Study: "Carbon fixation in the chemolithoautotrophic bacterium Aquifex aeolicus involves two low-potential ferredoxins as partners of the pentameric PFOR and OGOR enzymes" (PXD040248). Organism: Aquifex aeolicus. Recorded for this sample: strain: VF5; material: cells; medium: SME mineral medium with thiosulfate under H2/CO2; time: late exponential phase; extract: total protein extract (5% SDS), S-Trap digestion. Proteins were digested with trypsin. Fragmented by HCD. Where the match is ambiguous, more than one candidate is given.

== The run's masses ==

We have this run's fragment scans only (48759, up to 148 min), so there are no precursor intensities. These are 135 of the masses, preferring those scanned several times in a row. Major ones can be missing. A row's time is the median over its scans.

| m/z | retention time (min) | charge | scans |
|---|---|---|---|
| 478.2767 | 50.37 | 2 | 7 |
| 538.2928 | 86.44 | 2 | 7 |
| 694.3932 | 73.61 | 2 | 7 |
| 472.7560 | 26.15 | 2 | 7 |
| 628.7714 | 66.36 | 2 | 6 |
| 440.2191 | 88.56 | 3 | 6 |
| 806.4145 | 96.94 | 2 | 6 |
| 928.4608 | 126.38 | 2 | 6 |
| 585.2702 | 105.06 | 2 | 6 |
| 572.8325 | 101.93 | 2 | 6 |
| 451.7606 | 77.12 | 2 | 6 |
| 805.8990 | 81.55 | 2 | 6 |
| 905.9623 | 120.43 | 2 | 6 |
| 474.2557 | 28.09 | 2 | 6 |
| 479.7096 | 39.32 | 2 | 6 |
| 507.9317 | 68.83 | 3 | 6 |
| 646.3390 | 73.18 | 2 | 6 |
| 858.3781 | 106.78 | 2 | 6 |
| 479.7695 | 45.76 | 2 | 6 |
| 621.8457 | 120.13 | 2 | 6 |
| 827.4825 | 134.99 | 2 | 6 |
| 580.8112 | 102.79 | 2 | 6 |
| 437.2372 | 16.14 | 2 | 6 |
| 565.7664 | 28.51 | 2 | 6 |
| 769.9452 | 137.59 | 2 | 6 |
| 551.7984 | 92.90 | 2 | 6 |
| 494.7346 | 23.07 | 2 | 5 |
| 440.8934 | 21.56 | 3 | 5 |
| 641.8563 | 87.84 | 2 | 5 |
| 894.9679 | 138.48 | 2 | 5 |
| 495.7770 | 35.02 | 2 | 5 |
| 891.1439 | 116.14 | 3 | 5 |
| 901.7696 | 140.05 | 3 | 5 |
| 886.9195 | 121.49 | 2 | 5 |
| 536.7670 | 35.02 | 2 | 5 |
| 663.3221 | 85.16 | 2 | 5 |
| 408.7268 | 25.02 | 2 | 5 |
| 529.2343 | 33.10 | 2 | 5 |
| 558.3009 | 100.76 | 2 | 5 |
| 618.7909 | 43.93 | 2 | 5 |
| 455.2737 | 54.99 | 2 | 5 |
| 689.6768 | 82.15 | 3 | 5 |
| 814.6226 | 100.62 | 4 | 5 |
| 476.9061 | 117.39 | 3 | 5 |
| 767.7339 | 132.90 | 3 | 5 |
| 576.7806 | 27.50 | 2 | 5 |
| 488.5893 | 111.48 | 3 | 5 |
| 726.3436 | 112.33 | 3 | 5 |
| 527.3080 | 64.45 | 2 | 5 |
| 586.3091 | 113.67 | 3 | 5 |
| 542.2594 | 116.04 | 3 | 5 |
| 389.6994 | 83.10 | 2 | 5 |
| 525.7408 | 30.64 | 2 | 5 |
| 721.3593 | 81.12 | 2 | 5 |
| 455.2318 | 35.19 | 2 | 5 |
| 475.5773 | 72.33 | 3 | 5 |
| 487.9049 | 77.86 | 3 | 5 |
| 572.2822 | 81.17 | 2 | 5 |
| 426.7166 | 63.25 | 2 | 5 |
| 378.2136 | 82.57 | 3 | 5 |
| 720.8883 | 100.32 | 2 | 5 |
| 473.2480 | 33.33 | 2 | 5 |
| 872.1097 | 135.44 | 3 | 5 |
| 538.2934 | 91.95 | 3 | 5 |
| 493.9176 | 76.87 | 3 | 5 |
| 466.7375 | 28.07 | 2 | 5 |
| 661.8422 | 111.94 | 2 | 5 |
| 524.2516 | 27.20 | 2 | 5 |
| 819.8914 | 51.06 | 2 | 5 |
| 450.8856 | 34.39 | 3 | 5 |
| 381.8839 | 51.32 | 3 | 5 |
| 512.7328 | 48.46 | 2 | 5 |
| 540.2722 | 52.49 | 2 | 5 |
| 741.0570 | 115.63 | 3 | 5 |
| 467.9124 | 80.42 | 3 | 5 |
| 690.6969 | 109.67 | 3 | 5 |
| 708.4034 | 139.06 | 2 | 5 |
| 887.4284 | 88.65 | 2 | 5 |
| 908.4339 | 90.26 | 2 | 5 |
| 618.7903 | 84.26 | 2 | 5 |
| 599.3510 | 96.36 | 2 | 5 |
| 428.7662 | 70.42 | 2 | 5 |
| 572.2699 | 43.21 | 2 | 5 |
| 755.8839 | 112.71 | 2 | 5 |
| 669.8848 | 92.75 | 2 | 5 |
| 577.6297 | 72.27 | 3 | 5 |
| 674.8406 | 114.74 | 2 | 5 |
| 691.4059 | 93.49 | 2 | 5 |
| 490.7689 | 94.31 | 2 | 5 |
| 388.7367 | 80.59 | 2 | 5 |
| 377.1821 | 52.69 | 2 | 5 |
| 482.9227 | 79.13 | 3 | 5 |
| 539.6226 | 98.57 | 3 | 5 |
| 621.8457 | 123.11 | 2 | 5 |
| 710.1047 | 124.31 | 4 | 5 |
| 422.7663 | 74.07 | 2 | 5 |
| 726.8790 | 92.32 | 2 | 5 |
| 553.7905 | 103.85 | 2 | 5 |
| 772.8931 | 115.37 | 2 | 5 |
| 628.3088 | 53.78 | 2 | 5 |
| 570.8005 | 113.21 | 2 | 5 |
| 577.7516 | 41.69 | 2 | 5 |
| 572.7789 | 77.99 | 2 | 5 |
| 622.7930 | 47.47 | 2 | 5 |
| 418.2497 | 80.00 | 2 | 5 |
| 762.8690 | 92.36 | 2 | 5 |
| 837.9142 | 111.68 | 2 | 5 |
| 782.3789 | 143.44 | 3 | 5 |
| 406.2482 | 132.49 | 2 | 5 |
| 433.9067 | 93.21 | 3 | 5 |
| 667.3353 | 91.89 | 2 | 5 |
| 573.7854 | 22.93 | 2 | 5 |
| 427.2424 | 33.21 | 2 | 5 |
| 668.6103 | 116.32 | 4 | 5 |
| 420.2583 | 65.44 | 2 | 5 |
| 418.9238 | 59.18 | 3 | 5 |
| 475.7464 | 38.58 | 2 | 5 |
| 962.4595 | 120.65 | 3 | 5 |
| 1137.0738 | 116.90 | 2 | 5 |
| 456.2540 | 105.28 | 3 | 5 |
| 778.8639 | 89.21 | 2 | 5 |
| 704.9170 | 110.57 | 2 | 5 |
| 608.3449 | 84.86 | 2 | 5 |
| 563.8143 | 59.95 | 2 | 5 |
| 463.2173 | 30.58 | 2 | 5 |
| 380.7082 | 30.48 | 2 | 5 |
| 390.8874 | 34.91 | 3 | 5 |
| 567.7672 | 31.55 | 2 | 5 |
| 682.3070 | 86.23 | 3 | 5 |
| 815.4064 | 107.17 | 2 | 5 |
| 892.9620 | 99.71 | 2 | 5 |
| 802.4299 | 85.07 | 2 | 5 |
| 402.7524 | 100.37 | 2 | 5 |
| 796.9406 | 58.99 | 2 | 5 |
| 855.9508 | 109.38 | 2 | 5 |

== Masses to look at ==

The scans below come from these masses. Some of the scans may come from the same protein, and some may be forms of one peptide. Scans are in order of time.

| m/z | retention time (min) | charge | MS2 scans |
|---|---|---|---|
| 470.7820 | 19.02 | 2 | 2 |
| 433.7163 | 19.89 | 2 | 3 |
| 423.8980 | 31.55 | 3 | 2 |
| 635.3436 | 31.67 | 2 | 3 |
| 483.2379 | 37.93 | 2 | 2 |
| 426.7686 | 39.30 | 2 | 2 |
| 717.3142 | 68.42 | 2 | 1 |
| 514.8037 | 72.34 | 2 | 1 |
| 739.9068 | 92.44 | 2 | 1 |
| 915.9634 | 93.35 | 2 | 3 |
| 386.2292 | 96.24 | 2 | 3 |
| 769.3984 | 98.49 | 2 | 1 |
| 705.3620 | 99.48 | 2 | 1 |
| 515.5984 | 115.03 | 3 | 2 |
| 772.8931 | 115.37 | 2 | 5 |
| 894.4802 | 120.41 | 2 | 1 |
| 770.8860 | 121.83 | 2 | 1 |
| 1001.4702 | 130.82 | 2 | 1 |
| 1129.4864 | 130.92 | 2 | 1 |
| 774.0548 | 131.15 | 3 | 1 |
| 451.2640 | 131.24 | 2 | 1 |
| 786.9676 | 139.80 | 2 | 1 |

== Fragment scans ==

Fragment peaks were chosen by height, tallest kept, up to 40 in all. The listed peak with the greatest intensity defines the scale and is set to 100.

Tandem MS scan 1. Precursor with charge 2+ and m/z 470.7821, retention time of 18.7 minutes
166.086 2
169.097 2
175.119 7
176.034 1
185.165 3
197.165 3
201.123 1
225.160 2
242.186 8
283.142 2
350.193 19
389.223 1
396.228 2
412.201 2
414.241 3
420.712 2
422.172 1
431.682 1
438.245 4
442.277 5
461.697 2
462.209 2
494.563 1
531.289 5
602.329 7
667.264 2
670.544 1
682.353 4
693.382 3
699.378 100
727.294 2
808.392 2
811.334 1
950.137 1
Fragment annotation:
y(1) 175.12
y(4) 531.29
y(5) 602.33
y(6) 699.38
y(6)²⁺ 350.19
y(7)²⁺ 414.24
b(2) 242.19
y(6)-NH3 682.35
b(2)-NH3 225.16
int(PA) 169.10
int(PAN) 283.14
Suggested sequence: LKPANLER (99%)
From: Glycine cleavage system H protein 2 (gcvH2, O67573)

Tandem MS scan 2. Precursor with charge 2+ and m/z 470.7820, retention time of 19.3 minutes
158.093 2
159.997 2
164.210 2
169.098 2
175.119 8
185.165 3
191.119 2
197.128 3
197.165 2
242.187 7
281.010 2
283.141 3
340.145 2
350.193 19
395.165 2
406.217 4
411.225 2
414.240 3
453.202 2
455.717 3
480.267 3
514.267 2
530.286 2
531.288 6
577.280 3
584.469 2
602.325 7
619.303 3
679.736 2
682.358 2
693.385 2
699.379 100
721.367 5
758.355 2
Same precursor as scan 1. Recurring here: that scan's b(2), y(1), y(4), y(5), y(6), y(6)²⁺ and y(7)²⁺.
Fragment annotation:
y(1) 175.12
y(4) 531.29
y(5) 602.33
y(6) 699.38
y(6)²⁺ 350.19
y(7)²⁺ 414.24
b(2) 242.19
y(1)-NH3 158.09
y(4)-NH3 514.27
y(6)-NH3 682.36
b(4)-NH3²⁺ 197.13
int(PA) 169.10
int(PAN) 283.14
Suggested sequence: LKPANLER (99%)
From: Glycine cleavage system H protein 2 (gcvH2, O67573)

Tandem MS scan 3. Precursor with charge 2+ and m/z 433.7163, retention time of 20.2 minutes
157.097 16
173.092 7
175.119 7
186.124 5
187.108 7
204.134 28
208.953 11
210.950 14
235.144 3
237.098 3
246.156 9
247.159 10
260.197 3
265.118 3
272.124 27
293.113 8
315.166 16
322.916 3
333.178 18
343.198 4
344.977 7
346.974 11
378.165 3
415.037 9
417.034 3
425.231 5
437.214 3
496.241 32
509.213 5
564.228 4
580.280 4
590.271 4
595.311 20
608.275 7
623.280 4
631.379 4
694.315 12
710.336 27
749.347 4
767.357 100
Fragment annotation:
y(2) 204.13
y(3) 333.18
y(4) 496.24
y(5) 595.31
y(6) 710.34
y(7) 767.36
b(2) 157.10
b(3) 272.12
y(2)-H2O 186.12
y(2)-NH3 187.11
y(3)-H2O 315.17
y(7)-H2O 749.35
int(YE-CO) 265.12
int(YE) 293.11
int(DVY) 378.17
Suggested sequence: VGDVYEGK (99%)
From: Polyribonucleotide nucleotidyltransferase (pnp, O66593)

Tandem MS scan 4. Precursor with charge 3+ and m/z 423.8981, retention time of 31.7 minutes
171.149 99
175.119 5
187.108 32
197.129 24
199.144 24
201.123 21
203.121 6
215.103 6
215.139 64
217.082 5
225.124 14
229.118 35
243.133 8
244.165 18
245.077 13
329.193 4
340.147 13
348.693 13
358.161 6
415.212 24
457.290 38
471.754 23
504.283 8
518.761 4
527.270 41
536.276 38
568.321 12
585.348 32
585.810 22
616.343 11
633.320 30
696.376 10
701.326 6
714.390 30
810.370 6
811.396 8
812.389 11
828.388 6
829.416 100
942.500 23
Fragment annotation:
y(2) 244.17
y(4) 457.29
y(5) 585.35
y(6) 714.39
y(7) 829.42
y(7)²⁺ 415.21
y(8) 942.50
y(8)²⁺ 471.75
y(9)²⁺ 536.28
y(10)²⁺ 585.81
b(2) 199.14
y(5)-NH3 568.32
y(6)-H2O 696.38
y(6)-H2O²⁺ 348.69
y(7)-NH3 812.39
y(9)-H2O²⁺ 527.27
a(2) 171.15
int(VE-CO) 201.12
int(EI-CO) 215.14
int(DE-CO) 217.08
int(EI-H2O) 225.12
int(VE) 229.12
int(EI) 243.13
int(DE) 245.08
int(EID) 358.16
Suggested sequence: VVEIDEQGRPK (99%)
From: Polyribonucleotide nucleotidyltransferase (pnp, O66593)

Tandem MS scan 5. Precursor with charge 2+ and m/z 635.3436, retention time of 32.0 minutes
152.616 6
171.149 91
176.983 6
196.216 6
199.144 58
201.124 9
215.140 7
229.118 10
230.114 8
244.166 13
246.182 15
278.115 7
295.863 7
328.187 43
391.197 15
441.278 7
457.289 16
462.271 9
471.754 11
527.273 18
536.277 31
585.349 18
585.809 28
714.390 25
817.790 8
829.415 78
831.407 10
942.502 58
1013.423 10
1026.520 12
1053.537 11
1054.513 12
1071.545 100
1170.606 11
Same neutral mass as scan 4, at another charge and at about the same time. The peaks in common include scan 4's y(4), y(5), y(6), y(7), y(8), y(8)²⁺, y(9)²⁺ and y(10)²⁺.
Fragment annotation:
y(2) 244.17
y(4) 457.29
y(5) 585.35
y(6) 714.39
y(7) 829.42
y(8) 942.50
y(8)²⁺ 471.75
y(9) 1071.55
y(9)²⁺ 536.28
y(10) 1170.61
y(10)²⁺ 585.81
b(2) 199.14
b(3) 328.19
b(9) 1026.52
y(9)-H2O 1053.54
y(9)-NH3 1054.51
y(9)-H2O²⁺ 527.27
a(2) 171.15
int(VE-CO) 201.12
int(VE) 229.12
Suggested sequence: VVEIDEQGRPK (99%)
From: Polyribonucleotide nucleotidyltransferase (pnp, O66593)

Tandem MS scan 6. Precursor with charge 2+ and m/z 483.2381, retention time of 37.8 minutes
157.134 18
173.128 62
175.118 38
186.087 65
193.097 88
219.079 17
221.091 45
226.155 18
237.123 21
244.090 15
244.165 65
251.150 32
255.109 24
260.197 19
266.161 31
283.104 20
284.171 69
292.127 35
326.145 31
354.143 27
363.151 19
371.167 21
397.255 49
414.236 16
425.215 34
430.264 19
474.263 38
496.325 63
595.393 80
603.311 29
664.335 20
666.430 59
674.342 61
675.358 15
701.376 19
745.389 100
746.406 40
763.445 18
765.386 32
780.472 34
Fragment annotation:
y(1) 175.12
y(4) 474.26
y(5) 603.31
y(6) 674.34
y(7) 745.39
b(2) 221.09
b(3) 292.13
a(2) 193.10
Suggested sequence: GYAAEGIER (99%)
From: Penicillin binding protein 2 (pbpA2, O66831)

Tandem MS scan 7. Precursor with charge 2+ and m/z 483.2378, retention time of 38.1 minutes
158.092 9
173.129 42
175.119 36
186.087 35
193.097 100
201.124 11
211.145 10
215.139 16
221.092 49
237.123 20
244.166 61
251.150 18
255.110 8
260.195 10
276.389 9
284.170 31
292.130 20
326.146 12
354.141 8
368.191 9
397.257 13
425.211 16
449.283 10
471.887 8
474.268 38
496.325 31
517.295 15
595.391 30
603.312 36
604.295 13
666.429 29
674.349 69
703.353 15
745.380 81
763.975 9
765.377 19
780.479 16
The same precursor as scan 6 and at about the same time. Recurring here: that scan's b(2), b(3), y(1), y(4), y(5), y(6) and y(7).
Fragment annotation:
y(1) 175.12
y(4) 474.27
y(5) 603.31
y(6) 674.35
y(7) 745.38
b(2) 221.09
b(3) 292.13
y(1)-NH3 158.09
a(2) 193.10
Suggested sequence: GYAAEGIER (99%)
From: Penicillin binding protein 2 (pbpA2, O66831)

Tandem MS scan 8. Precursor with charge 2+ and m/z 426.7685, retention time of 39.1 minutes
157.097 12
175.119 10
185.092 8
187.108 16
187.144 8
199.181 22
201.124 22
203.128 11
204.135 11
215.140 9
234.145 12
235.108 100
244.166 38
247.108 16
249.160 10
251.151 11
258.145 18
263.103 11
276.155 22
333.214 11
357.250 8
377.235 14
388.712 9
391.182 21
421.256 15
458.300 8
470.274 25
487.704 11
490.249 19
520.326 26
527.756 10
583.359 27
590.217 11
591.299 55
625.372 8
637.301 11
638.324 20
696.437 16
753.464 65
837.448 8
Fragment annotation:
y(2) 234.15
y(3) 333.21
y(4) 470.27
y(5) 583.36
y(6) 696.44
y(7) 753.46
y(7)²⁺ 377.24
b(2) 157.10
b(5) 520.33
int(GLLH) 421.26
Suggested sequence: VGLLHVSK (99%)
From: Polyribonucleotide nucleotidyltransferase (pnp, O66593)

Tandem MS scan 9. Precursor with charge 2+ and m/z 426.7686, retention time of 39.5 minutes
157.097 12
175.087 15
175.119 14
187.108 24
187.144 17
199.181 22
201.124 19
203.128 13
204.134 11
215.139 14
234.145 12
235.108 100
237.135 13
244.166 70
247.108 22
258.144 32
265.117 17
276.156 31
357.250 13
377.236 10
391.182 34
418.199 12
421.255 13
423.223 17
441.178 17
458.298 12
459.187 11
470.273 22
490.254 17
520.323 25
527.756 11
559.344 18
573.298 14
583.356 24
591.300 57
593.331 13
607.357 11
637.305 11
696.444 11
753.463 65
Same precursor as scan 8 and at about the same time. Recurring here: scan 8's b(2), b(5), y(2), y(4), y(5), y(6), y(7) and y(7)²⁺.
Fragment annotation:
y(2) 234.15
y(4) 470.27
y(5) 583.36
y(6) 696.44
y(7) 753.46
y(7)²⁺ 377.24
b(2) 157.10
b(5) 520.32
int(GLLH) 421.26
Suggested sequence: VGLLHVSK (99%)
From: Polyribonucleotide nucleotidyltransferase (pnp, O66593)

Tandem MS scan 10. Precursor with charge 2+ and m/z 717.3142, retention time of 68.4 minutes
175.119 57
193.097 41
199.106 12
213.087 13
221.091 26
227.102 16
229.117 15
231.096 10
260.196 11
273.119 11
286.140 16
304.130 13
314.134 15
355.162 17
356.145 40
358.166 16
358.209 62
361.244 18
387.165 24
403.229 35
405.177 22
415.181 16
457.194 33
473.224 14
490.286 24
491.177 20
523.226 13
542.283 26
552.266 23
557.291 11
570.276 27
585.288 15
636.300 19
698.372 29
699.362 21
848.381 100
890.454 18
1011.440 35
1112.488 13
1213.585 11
Fragment annotation:
y(3) 358.21
y(5) 636.30
y(7) 848.38
y(8) 1011.44
y(9) 1112.49
b(2) 221.09
b(3)-H2O 304.13
b(4)-H2O 405.18
a(2) 193.10
int(PDYD) 491.18
Suggested sequence: GYTTYPDYDPNK (99%)
From: Penicillin binding protein 2 (pbpA2, O66831)

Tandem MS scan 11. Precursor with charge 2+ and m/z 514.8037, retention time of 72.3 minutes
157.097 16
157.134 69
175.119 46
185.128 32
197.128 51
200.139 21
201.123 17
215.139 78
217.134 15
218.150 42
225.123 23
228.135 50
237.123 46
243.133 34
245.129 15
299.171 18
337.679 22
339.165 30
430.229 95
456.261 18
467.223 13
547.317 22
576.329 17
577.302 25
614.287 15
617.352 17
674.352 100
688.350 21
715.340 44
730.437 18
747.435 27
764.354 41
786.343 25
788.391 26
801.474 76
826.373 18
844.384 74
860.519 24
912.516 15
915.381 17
Fragment annotation:
y(5) 617.35
y(6) 730.44
y(7) 801.47
b(2) 228.14
b(3) 299.17
y(8)-H2O²⁺ 456.26
a(2) 200.14
Suggested sequence: VQALLEEVK (90%)
From: Penicillin binding protein 2 (pbpA2, O66831)

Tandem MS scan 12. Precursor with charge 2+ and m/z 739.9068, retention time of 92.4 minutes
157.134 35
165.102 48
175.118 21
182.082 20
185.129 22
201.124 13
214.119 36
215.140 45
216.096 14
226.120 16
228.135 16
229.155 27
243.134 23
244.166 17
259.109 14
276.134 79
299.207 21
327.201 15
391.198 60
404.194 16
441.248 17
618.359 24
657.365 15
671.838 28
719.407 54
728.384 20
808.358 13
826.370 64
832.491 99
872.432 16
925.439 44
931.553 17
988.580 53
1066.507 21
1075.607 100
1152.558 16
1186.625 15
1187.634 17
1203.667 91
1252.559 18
Fragment annotation:
y(1) 175.12
y(6) 618.36
y(7) 719.41
y(8) 832.49
y(9) 931.55
y(10) 988.58
y(11) 1075.61
y(12) 1203.67
b(2) 276.13
b(3) 404.19
y(12)-NH3 1186.63
y(13)-H2O²⁺ 657.37
b(2)-NH3 259.11
int(LA-CO) 157.13
int(LA) 185.13
int(LT) 215.14
int(QS) 216.10
y(12)-NH3 13C 1187.63
Suggested sequence: FQQSGVLTTTLAGR (90%)
From: Flagellar L-ring protein (flgH, O67609)

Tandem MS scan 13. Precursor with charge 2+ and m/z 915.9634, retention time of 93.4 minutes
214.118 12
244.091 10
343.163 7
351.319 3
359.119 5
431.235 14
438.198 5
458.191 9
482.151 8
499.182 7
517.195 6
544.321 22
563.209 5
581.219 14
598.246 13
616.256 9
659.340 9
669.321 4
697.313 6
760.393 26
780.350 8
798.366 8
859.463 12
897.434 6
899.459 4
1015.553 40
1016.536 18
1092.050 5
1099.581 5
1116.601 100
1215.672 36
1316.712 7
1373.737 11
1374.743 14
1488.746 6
Fragment annotation:
y(4) 431.24
y(5) 544.32
y(6) 659.34
y(7) 760.39
y(8) 859.46
y(10) 1015.55
y(11) 1116.60
y(12) 1215.67
y(13) 1316.71
y(14) 1373.74
b(2) 214.12
b(3) 343.16
b(4) 458.19
b(6) 616.26
y(9)-NH3 899.46
y(11)-NH3 1099.58
b(6)-H2O 598.25
b(7)-H2O 697.31
b(8)-H2O 798.37
b(9)-H2O 897.43
int(NE) 244.09
int(NED) 359.12
y(14) 13C 1374.74
Suggested sequence: VNEDGTVTVGVTDIGQAR (99%)
From: Glycine cleavage system H protein 2 (gcvH2, O67573)

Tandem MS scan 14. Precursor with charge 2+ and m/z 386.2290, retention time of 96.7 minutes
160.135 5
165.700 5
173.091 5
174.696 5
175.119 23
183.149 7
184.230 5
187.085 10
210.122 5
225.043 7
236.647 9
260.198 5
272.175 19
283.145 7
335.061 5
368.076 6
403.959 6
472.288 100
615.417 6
Fragment annotation: nothing assigned
Suggested sequence: not identified

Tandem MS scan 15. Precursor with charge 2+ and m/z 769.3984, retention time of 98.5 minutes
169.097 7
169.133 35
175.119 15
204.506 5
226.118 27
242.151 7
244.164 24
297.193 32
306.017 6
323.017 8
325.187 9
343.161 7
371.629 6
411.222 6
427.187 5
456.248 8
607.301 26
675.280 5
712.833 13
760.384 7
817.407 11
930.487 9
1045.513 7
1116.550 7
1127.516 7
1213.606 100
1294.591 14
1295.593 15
Fragment annotation:
y(1) 175.12
y(7) 817.41
y(8) 930.49
y(9) 1045.51
y(10) 1116.55
y(11) 1213.61
y(11)²⁺ 607.30
b(3) 226.12
b(4) 325.19
a(4) 297.19
prec-H2O²⁺ 760.38
int(PA) 169.10
Suggested sequence: AGPVPADIEGEVVER (98%)
From: Glycine cleavage system H protein 2 (gcvH2, O67573)

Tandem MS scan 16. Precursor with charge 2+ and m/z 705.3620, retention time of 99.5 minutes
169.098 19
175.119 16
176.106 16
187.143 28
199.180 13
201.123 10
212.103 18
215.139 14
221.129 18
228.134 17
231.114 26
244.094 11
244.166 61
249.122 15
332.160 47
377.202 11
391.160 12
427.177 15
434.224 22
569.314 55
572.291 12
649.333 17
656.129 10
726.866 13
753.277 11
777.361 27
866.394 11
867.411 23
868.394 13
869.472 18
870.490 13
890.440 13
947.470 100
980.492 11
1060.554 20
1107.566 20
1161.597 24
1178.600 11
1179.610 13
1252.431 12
Fragment annotation:
y(3) 377.20
y(4) 434.22
y(7) 777.36
y(8) 890.44
y(9) 947.47
y(10) 1060.55
y(11) 1161.60
b(2) 249.12
y(11)-H2O²⁺ 572.29
b(2)-H2O 231.11
b(3)-H2O 332.16
a(2) 221.13
int(TI-CO) 187.14
int(TI) 215.14
Suggested sequence: FTTIGIEDVGTEK (99%)
From: Polyribonucleotide nucleotidyltransferase (pnp, O66593)

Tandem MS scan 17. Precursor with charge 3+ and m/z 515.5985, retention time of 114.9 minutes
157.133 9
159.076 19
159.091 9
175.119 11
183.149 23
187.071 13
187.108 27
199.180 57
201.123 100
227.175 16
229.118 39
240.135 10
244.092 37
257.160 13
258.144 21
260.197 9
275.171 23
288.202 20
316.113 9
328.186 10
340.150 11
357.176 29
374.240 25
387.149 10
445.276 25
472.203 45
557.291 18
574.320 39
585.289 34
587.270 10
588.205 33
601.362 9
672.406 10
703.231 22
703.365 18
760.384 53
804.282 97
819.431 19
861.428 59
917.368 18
Fragment annotation:
y(2) 275.17
y(3) 374.24
y(4) 445.28
y(5) 574.32
y(6) 703.37
y(7) 760.38
y(8) 861.43
b(2) 229.12
b(3) 357.18
b(4) 472.20
b(5) 585.29
y(2)-H2O 257.16
y(2)-NH3 258.14
y(5)-NH3 557.29
b(3)-NH3 340.15
a(2) 201.12
int(TG) 159.08
int(GE) 187.07
int(QD) 244.09
int(GEE) 316.11
int(DLV) 328.19
int(GEEA) 387.15
Suggested sequence: DLQDLVTGEEAVQK (99%)
From: Glycine cleavage system H protein 2 (gcvH2, O67573)

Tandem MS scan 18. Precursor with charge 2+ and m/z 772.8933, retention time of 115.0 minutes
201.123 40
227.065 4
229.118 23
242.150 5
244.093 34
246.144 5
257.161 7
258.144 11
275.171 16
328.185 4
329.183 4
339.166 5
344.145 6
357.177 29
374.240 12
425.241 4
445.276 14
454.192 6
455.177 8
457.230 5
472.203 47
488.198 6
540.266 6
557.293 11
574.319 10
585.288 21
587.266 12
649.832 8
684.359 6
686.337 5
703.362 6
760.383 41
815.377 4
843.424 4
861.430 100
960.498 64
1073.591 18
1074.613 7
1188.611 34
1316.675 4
Same neutral mass as scan 17, in a different charge state and at about the same time. The peaks in common include that scan's b(5), y(2), y(3), y(4), y(5), y(6), y(7) and y(8).
Fragment annotation:
y(2) 275.17
y(3) 374.24
y(4) 445.28
y(5) 574.32
y(6) 703.36
y(7) 760.38
y(8) 861.43
y(9) 960.50
y(10) 1073.59
y(11) 1188.61
y(12) 1316.68
b(2) 229.12
b(3) 357.18
b(4) 472.20
b(5) 585.29
b(6) 684.36
y(2)-H2O 257.16
y(2)-NH3 258.14
y(5)-NH3 557.29
y(6)-NH3 686.34
y(8)-H2O 843.42
y(12)-H2O²⁺ 649.83
b(3)-H2O 339.17
b(4)-H2O 454.19
b(4)-NH3 455.18
a(2) 201.12
a(3) 329.18
int(LQ) 242.15
int(QD) 244.09
int(DLV) 328.19
Suggested sequence: DLQDLVTGEEAVQK (99%)
From: Glycine cleavage system H protein 2 (gcvH2, O67573)

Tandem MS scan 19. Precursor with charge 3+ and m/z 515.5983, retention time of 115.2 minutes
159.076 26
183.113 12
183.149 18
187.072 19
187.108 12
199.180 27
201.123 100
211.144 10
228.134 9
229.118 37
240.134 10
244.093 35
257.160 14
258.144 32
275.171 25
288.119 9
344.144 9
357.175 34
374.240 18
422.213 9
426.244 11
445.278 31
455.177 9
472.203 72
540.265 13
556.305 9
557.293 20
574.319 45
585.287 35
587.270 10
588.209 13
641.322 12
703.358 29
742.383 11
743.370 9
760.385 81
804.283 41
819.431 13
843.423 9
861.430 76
Same precursor as scan 17 and at about the same time. Recurring here: that scan's b(5), y(2), y(3), y(4), y(5), y(6), y(7) and y(8).
Fragment annotation:
y(2) 275.17
y(3) 374.24
y(4) 445.28
y(5) 574.32
y(6) 703.36
y(7) 760.39
y(8) 861.43
b(2) 229.12
b(3) 357.18
b(4) 472.20
b(5) 585.29
y(2)-H2O 257.16
y(2)-NH3 258.14
y(5)-H2O 556.31
y(5)-NH3 557.29
y(8)-H2O 843.42
y(8)-H2O²⁺ 422.21
b(4)-NH3 455.18
a(2) 201.12
int(TG) 159.08
int(GE) 187.07
int(VQ) 228.13
int(QD) 244.09
int(TGE) 288.12
Suggested sequence: DLQDLVTGEEAVQK (99%)
From: Glycine cleavage system H protein 2 (gcvH2, O67573)

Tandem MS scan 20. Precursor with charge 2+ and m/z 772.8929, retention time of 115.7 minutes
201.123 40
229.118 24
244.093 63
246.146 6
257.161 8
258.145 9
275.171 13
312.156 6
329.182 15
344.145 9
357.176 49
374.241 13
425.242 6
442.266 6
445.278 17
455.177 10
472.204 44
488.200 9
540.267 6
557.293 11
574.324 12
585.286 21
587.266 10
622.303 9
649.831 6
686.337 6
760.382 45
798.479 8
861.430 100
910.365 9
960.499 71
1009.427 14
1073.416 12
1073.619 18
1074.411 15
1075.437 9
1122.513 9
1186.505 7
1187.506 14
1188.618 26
The same precursor as scan 18. Shared peaks include that scan's y(2), y(3), y(4), y(5), y(7), y(8), y(9) and y(11).
Fragment annotation:
y(2) 275.17
y(3) 374.24
y(4) 445.28
y(5) 574.32
y(7) 760.38
y(8) 861.43
y(9) 960.50
y(11) 1188.62
b(2) 229.12
b(3) 357.18
b(4) 472.20
b(5) 585.29
y(2)-H2O 257.16
y(2)-NH3 258.15
y(5)-NH3 557.29
y(6)-NH3 686.34
y(12)-H2O²⁺ 649.83
b(4)-NH3 455.18
a(2) 201.12
a(3) 329.18
int(QD) 244.09
Suggested sequence: DLQDLVTGEEAVQK (99%)
From: Glycine cleavage system H protein 2 (gcvH2, O67573)

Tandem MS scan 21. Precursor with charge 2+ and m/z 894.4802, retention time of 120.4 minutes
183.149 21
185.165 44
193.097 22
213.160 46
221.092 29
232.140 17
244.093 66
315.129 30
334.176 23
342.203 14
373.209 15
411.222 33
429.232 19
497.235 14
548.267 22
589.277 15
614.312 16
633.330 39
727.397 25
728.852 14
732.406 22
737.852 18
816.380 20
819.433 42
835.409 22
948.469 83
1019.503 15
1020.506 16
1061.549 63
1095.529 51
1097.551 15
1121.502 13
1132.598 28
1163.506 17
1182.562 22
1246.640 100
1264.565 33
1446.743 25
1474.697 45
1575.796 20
Fragment annotation:
y(2) 232.14
y(6) 633.33
y(7) 732.41
y(8) 819.43
y(9) 948.47
y(10) 1061.55
y(11) 1132.60
y(12) 1246.64
y(14) 1446.74
y(15) 1575.80
b(2) 213.16
b(3) 342.20
b(4) 429.23
b(7) 727.40
b(4)-H2O 411.22
a(2) 185.17
Suggested sequence: VIESINAIESVSTNVGR (99%)
From: Flagellar L-ring protein (flgH, O67609)

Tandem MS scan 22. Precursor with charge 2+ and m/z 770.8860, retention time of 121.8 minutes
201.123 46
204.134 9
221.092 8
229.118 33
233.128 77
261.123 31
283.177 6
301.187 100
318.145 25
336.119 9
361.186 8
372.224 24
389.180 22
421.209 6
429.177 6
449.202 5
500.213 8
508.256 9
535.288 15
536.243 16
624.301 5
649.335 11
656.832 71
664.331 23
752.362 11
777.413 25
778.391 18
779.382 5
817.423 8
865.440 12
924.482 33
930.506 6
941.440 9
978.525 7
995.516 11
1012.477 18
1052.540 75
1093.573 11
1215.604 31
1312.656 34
Fragment annotation:
y(2) 204.13
y(3) 301.19
y(4) 372.22
y(5) 535.29
y(6) 664.33
y(7) 777.41
y(8) 924.48
y(9) 995.52
y(10) 1052.54
y(11) 1215.60
y(12) 1312.66
y(12)²⁺ 656.83
b(2) 229.12
y(3)-H2O 283.18
a(2) 201.12
int(YG) 221.09
int(PY-CO) 233.13
int(PY) 261.12
int(PYG) 318.15
int(PYGA) 389.18
int(PYGAFI) 649.34
Suggested sequence: VEPYGAFIEYAPGK (99%)
From: Polyribonucleotide nucleotidyltransferase (pnp, O66593)
Likely interfering peptide: YDGIYIMSVAANPK (2+, m/z 771.39): b(3) 336.12, b(4) 449.20, y(8) 817.42, y(9) 930.51, y(10) 1093.57

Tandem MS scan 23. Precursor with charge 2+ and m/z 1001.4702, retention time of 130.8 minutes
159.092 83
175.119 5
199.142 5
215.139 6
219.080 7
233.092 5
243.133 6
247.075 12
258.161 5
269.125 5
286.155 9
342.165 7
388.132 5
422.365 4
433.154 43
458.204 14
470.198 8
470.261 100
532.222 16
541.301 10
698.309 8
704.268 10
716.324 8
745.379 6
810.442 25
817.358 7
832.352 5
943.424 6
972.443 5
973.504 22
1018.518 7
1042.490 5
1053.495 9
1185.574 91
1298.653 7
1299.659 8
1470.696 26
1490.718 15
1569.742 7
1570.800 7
Fragment annotation:
y(4) 470.26
y(5) 541.30
y(8) 810.44
y(9) 973.50
y(11) 1185.57
y(12) 1298.65
y(14) 1470.70
b(2) 247.08
b(3) 433.15
b(4) 532.22
b(6) 704.27
b(7) 817.36
a(2) 219.08
int(WV-CO) 258.16
int(WV) 286.16
int(WVGD) 458.20
imm W 159.09
y(12) 13C 1299.66
Suggested sequence: DMWVGDIPDYPATAPPEK (99%)
From: Formate dehydrogenase alpha subunit (fdoG, O67146)

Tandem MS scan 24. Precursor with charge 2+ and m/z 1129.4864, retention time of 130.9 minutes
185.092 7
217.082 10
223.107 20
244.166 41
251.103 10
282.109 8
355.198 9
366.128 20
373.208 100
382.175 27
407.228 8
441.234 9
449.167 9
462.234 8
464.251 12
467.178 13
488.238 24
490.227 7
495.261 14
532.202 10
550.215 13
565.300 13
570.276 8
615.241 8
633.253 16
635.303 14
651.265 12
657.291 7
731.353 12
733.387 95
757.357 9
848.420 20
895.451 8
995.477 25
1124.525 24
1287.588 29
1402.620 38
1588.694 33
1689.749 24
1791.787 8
Fragment annotation:
y(2) 244.17
y(3) 407.23
y(4) 464.25
y(5) 565.30
y(7) 733.39
y(8) 848.42
y(9) 995.48
y(10) 1124.53
y(11) 1287.59
y(12) 1402.62
y(13) 1588.69
y(14) 1689.75
b(2) 251.10
b(3) 366.13
b(4) 467.18
b(4)-H2O 449.17
b(5)-H2O 550.22
b(6)-H2O 651.27
a(2) 223.11
int(DT) 217.08
int(TTTW) 490.23
Suggested sequence: SYDTTTWDYEFDPATGYPK at M+1 (99%)
From: Formate dehydrogenase alpha subunit (fdoG, O67146)

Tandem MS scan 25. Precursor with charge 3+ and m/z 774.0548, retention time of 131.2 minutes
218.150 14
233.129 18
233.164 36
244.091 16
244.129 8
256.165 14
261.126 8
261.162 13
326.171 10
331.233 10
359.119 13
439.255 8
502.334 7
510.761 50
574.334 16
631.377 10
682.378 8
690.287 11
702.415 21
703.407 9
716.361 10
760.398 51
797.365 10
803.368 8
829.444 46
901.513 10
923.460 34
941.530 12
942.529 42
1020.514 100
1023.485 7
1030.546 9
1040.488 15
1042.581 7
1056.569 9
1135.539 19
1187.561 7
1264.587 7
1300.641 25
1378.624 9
Fragment annotation:
y(2) 218.15
y(3) 331.23
y(5) 574.33
y(7) 760.40
y(8) 923.46
y(9) 1020.51
y(9)²⁺ 510.76
y(10) 1135.54
y(11) 1264.59
y(12) 1378.62
b(2) 261.16
b(6) 716.36
b(7) 829.44
b(8) 942.53
b(9) 1056.57
b(11) 1300.64
b(4)-NH3²⁺ 244.13
a(2) 233.16
int(NE) 244.09
int(PDL) 326.17
int(NED) 359.12
int(PDLI) 439.26
int(PYGEGW) 690.29
Suggested sequence: LFDKPDLINEDPYGEGWIAK (99%)
From: Glycine cleavage system H protein 2 (gcvH2, O67573)
Likely interfering peptide: GVVIQGEVGGTYEEQAAETILR (3+, m/z 773.73): b(3) 256.17, y(4) 502.33, y(5) 631.38, y(6) 702.42, y(8) 901.51, y(9) 1030.55

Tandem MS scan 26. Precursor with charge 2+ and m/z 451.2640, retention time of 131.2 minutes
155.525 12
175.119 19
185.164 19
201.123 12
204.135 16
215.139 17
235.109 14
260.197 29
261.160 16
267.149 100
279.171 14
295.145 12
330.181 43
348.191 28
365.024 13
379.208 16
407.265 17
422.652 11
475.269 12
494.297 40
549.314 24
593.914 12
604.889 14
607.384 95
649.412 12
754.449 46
Fragment annotation:
y(2) 260.20
y(3) 407.27
y(4) 494.30
y(5) 607.38
y(6) 754.45
b(2) 295.15
a(2) 267.15
int(IS) 201.12
int(SF) 235.11
int(FI) 261.16
int(FIS-H2O) 330.18
int(FIS) 348.19
Suggested sequence: FFISFLK (99%)
From: Formate dehydrogenase alpha subunit (fdoG, O67146)

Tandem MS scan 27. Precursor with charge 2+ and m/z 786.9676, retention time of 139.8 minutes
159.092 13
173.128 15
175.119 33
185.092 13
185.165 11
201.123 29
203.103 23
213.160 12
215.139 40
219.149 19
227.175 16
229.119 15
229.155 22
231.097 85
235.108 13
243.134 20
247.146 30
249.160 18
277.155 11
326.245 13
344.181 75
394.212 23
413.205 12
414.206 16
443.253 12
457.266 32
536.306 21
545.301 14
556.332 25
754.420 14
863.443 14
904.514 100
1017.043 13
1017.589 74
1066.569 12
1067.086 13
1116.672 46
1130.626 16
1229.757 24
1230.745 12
Fragment annotation:
y(4) 536.31
y(8) 904.51
y(9) 1017.59
y(10) 1116.67
y(11) 1229.76
b(2) 231.10
b(3) 344.18
b(4) 457.27
b(5) 556.33
a(2) 203.10
int(LV-CO) 185.17
int(LV) 213.16
int(EI-CO) 215.14
int(VF-CO) 219.15
int(IL) 227.18
int(EI) 243.13
int(VF) 247.15
int(ILV) 326.25
Suggested sequence: TEILVLPTAVFLEK (90%)
From: Formate dehydrogenase alpha subunit (fdoG, O67146)

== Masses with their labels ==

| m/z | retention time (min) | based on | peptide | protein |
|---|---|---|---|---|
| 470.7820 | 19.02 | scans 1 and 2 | LKPANLER | gcvH2 |
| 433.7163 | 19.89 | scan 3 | VGDVYEGK | pnp |
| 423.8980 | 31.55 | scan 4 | VVEIDEQGRPK | pnp |
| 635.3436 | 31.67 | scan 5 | VVEIDEQGRPK | pnp |
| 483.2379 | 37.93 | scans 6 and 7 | GYAAEGIER | pbpA2 |
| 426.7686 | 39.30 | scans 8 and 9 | VGLLHVSK | pnp |
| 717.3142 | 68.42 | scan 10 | GYTTYPDYDPNK | pbpA2 |
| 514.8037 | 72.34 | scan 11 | VQALLEEVK | pbpA2 |
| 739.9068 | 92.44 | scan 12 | FQQSGVLTTTLAGR | flgH |
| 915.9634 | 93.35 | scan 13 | VNEDGTVTVGVTDIGQAR | gcvH2 |
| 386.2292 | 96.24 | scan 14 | unassigned | - |
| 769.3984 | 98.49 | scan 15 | AGPVPADIEGEVVER | gcvH2 |
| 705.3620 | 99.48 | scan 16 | FTTIGIEDVGTEK | pnp |
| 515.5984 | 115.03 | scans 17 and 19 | DLQDLVTGEEAVQK | gcvH2 |
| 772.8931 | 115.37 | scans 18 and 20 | DLQDLVTGEEAVQK | gcvH2 |
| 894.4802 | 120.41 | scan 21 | VIESINAIESVSTNVGR | flgH |
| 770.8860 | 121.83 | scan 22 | VEPYGAFIEYAPGK | pnp |
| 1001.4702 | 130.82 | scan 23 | DMWVGDIPDYPATAPPEK | fdoG |
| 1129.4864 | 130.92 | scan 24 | SYDTTTWDYEFDPATGYPK at M+1 | fdoG |
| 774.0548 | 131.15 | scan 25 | LFDKPDLINEDPYGEGWIAK | gcvH2 |
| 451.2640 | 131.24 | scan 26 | FFISFLK | fdoG |
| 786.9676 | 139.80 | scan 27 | TEILVLPTAVFLEK | fdoG |

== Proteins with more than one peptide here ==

- Scans 1, 2, 13, 15, 17, 18, 19, 20 and 25: 5 peptides of Glycine cleavage system H protein 2 (gcvH2, O67573). These scans cover residues 29-46, 77-91 and 95-136 of its 161 residues.
- Scans 3, 4, 5, 8, 9, 16 and 22: 5 peptides of Polyribonucleotide nucleotidyltransferase (pnp, O66593). These scans cover residues 687-699, 706-713, 717-738 and 760-770 of its 775 residues.
- Scans 6, 7, 10 and 11: 3 peptides of Penicillin binding protein 2 (pbpA2, O66831). These scans cover residues 193-201, 248-256 and 282-293 of its 578 residues.
- Scans 12 and 21: 2 peptides of Flagellar L-ring protein (flgH, O67609). These scans cover residues 68-84 and 122-135 of its 216 residues.
- Scans 23, 24, 26 and 27: 4 peptides of Formate dehydrogenase alpha subunit (fdoG, O67146). These scans cover residues 335-353, 508-514, 610-623 and 800-817 of its 1015 residues.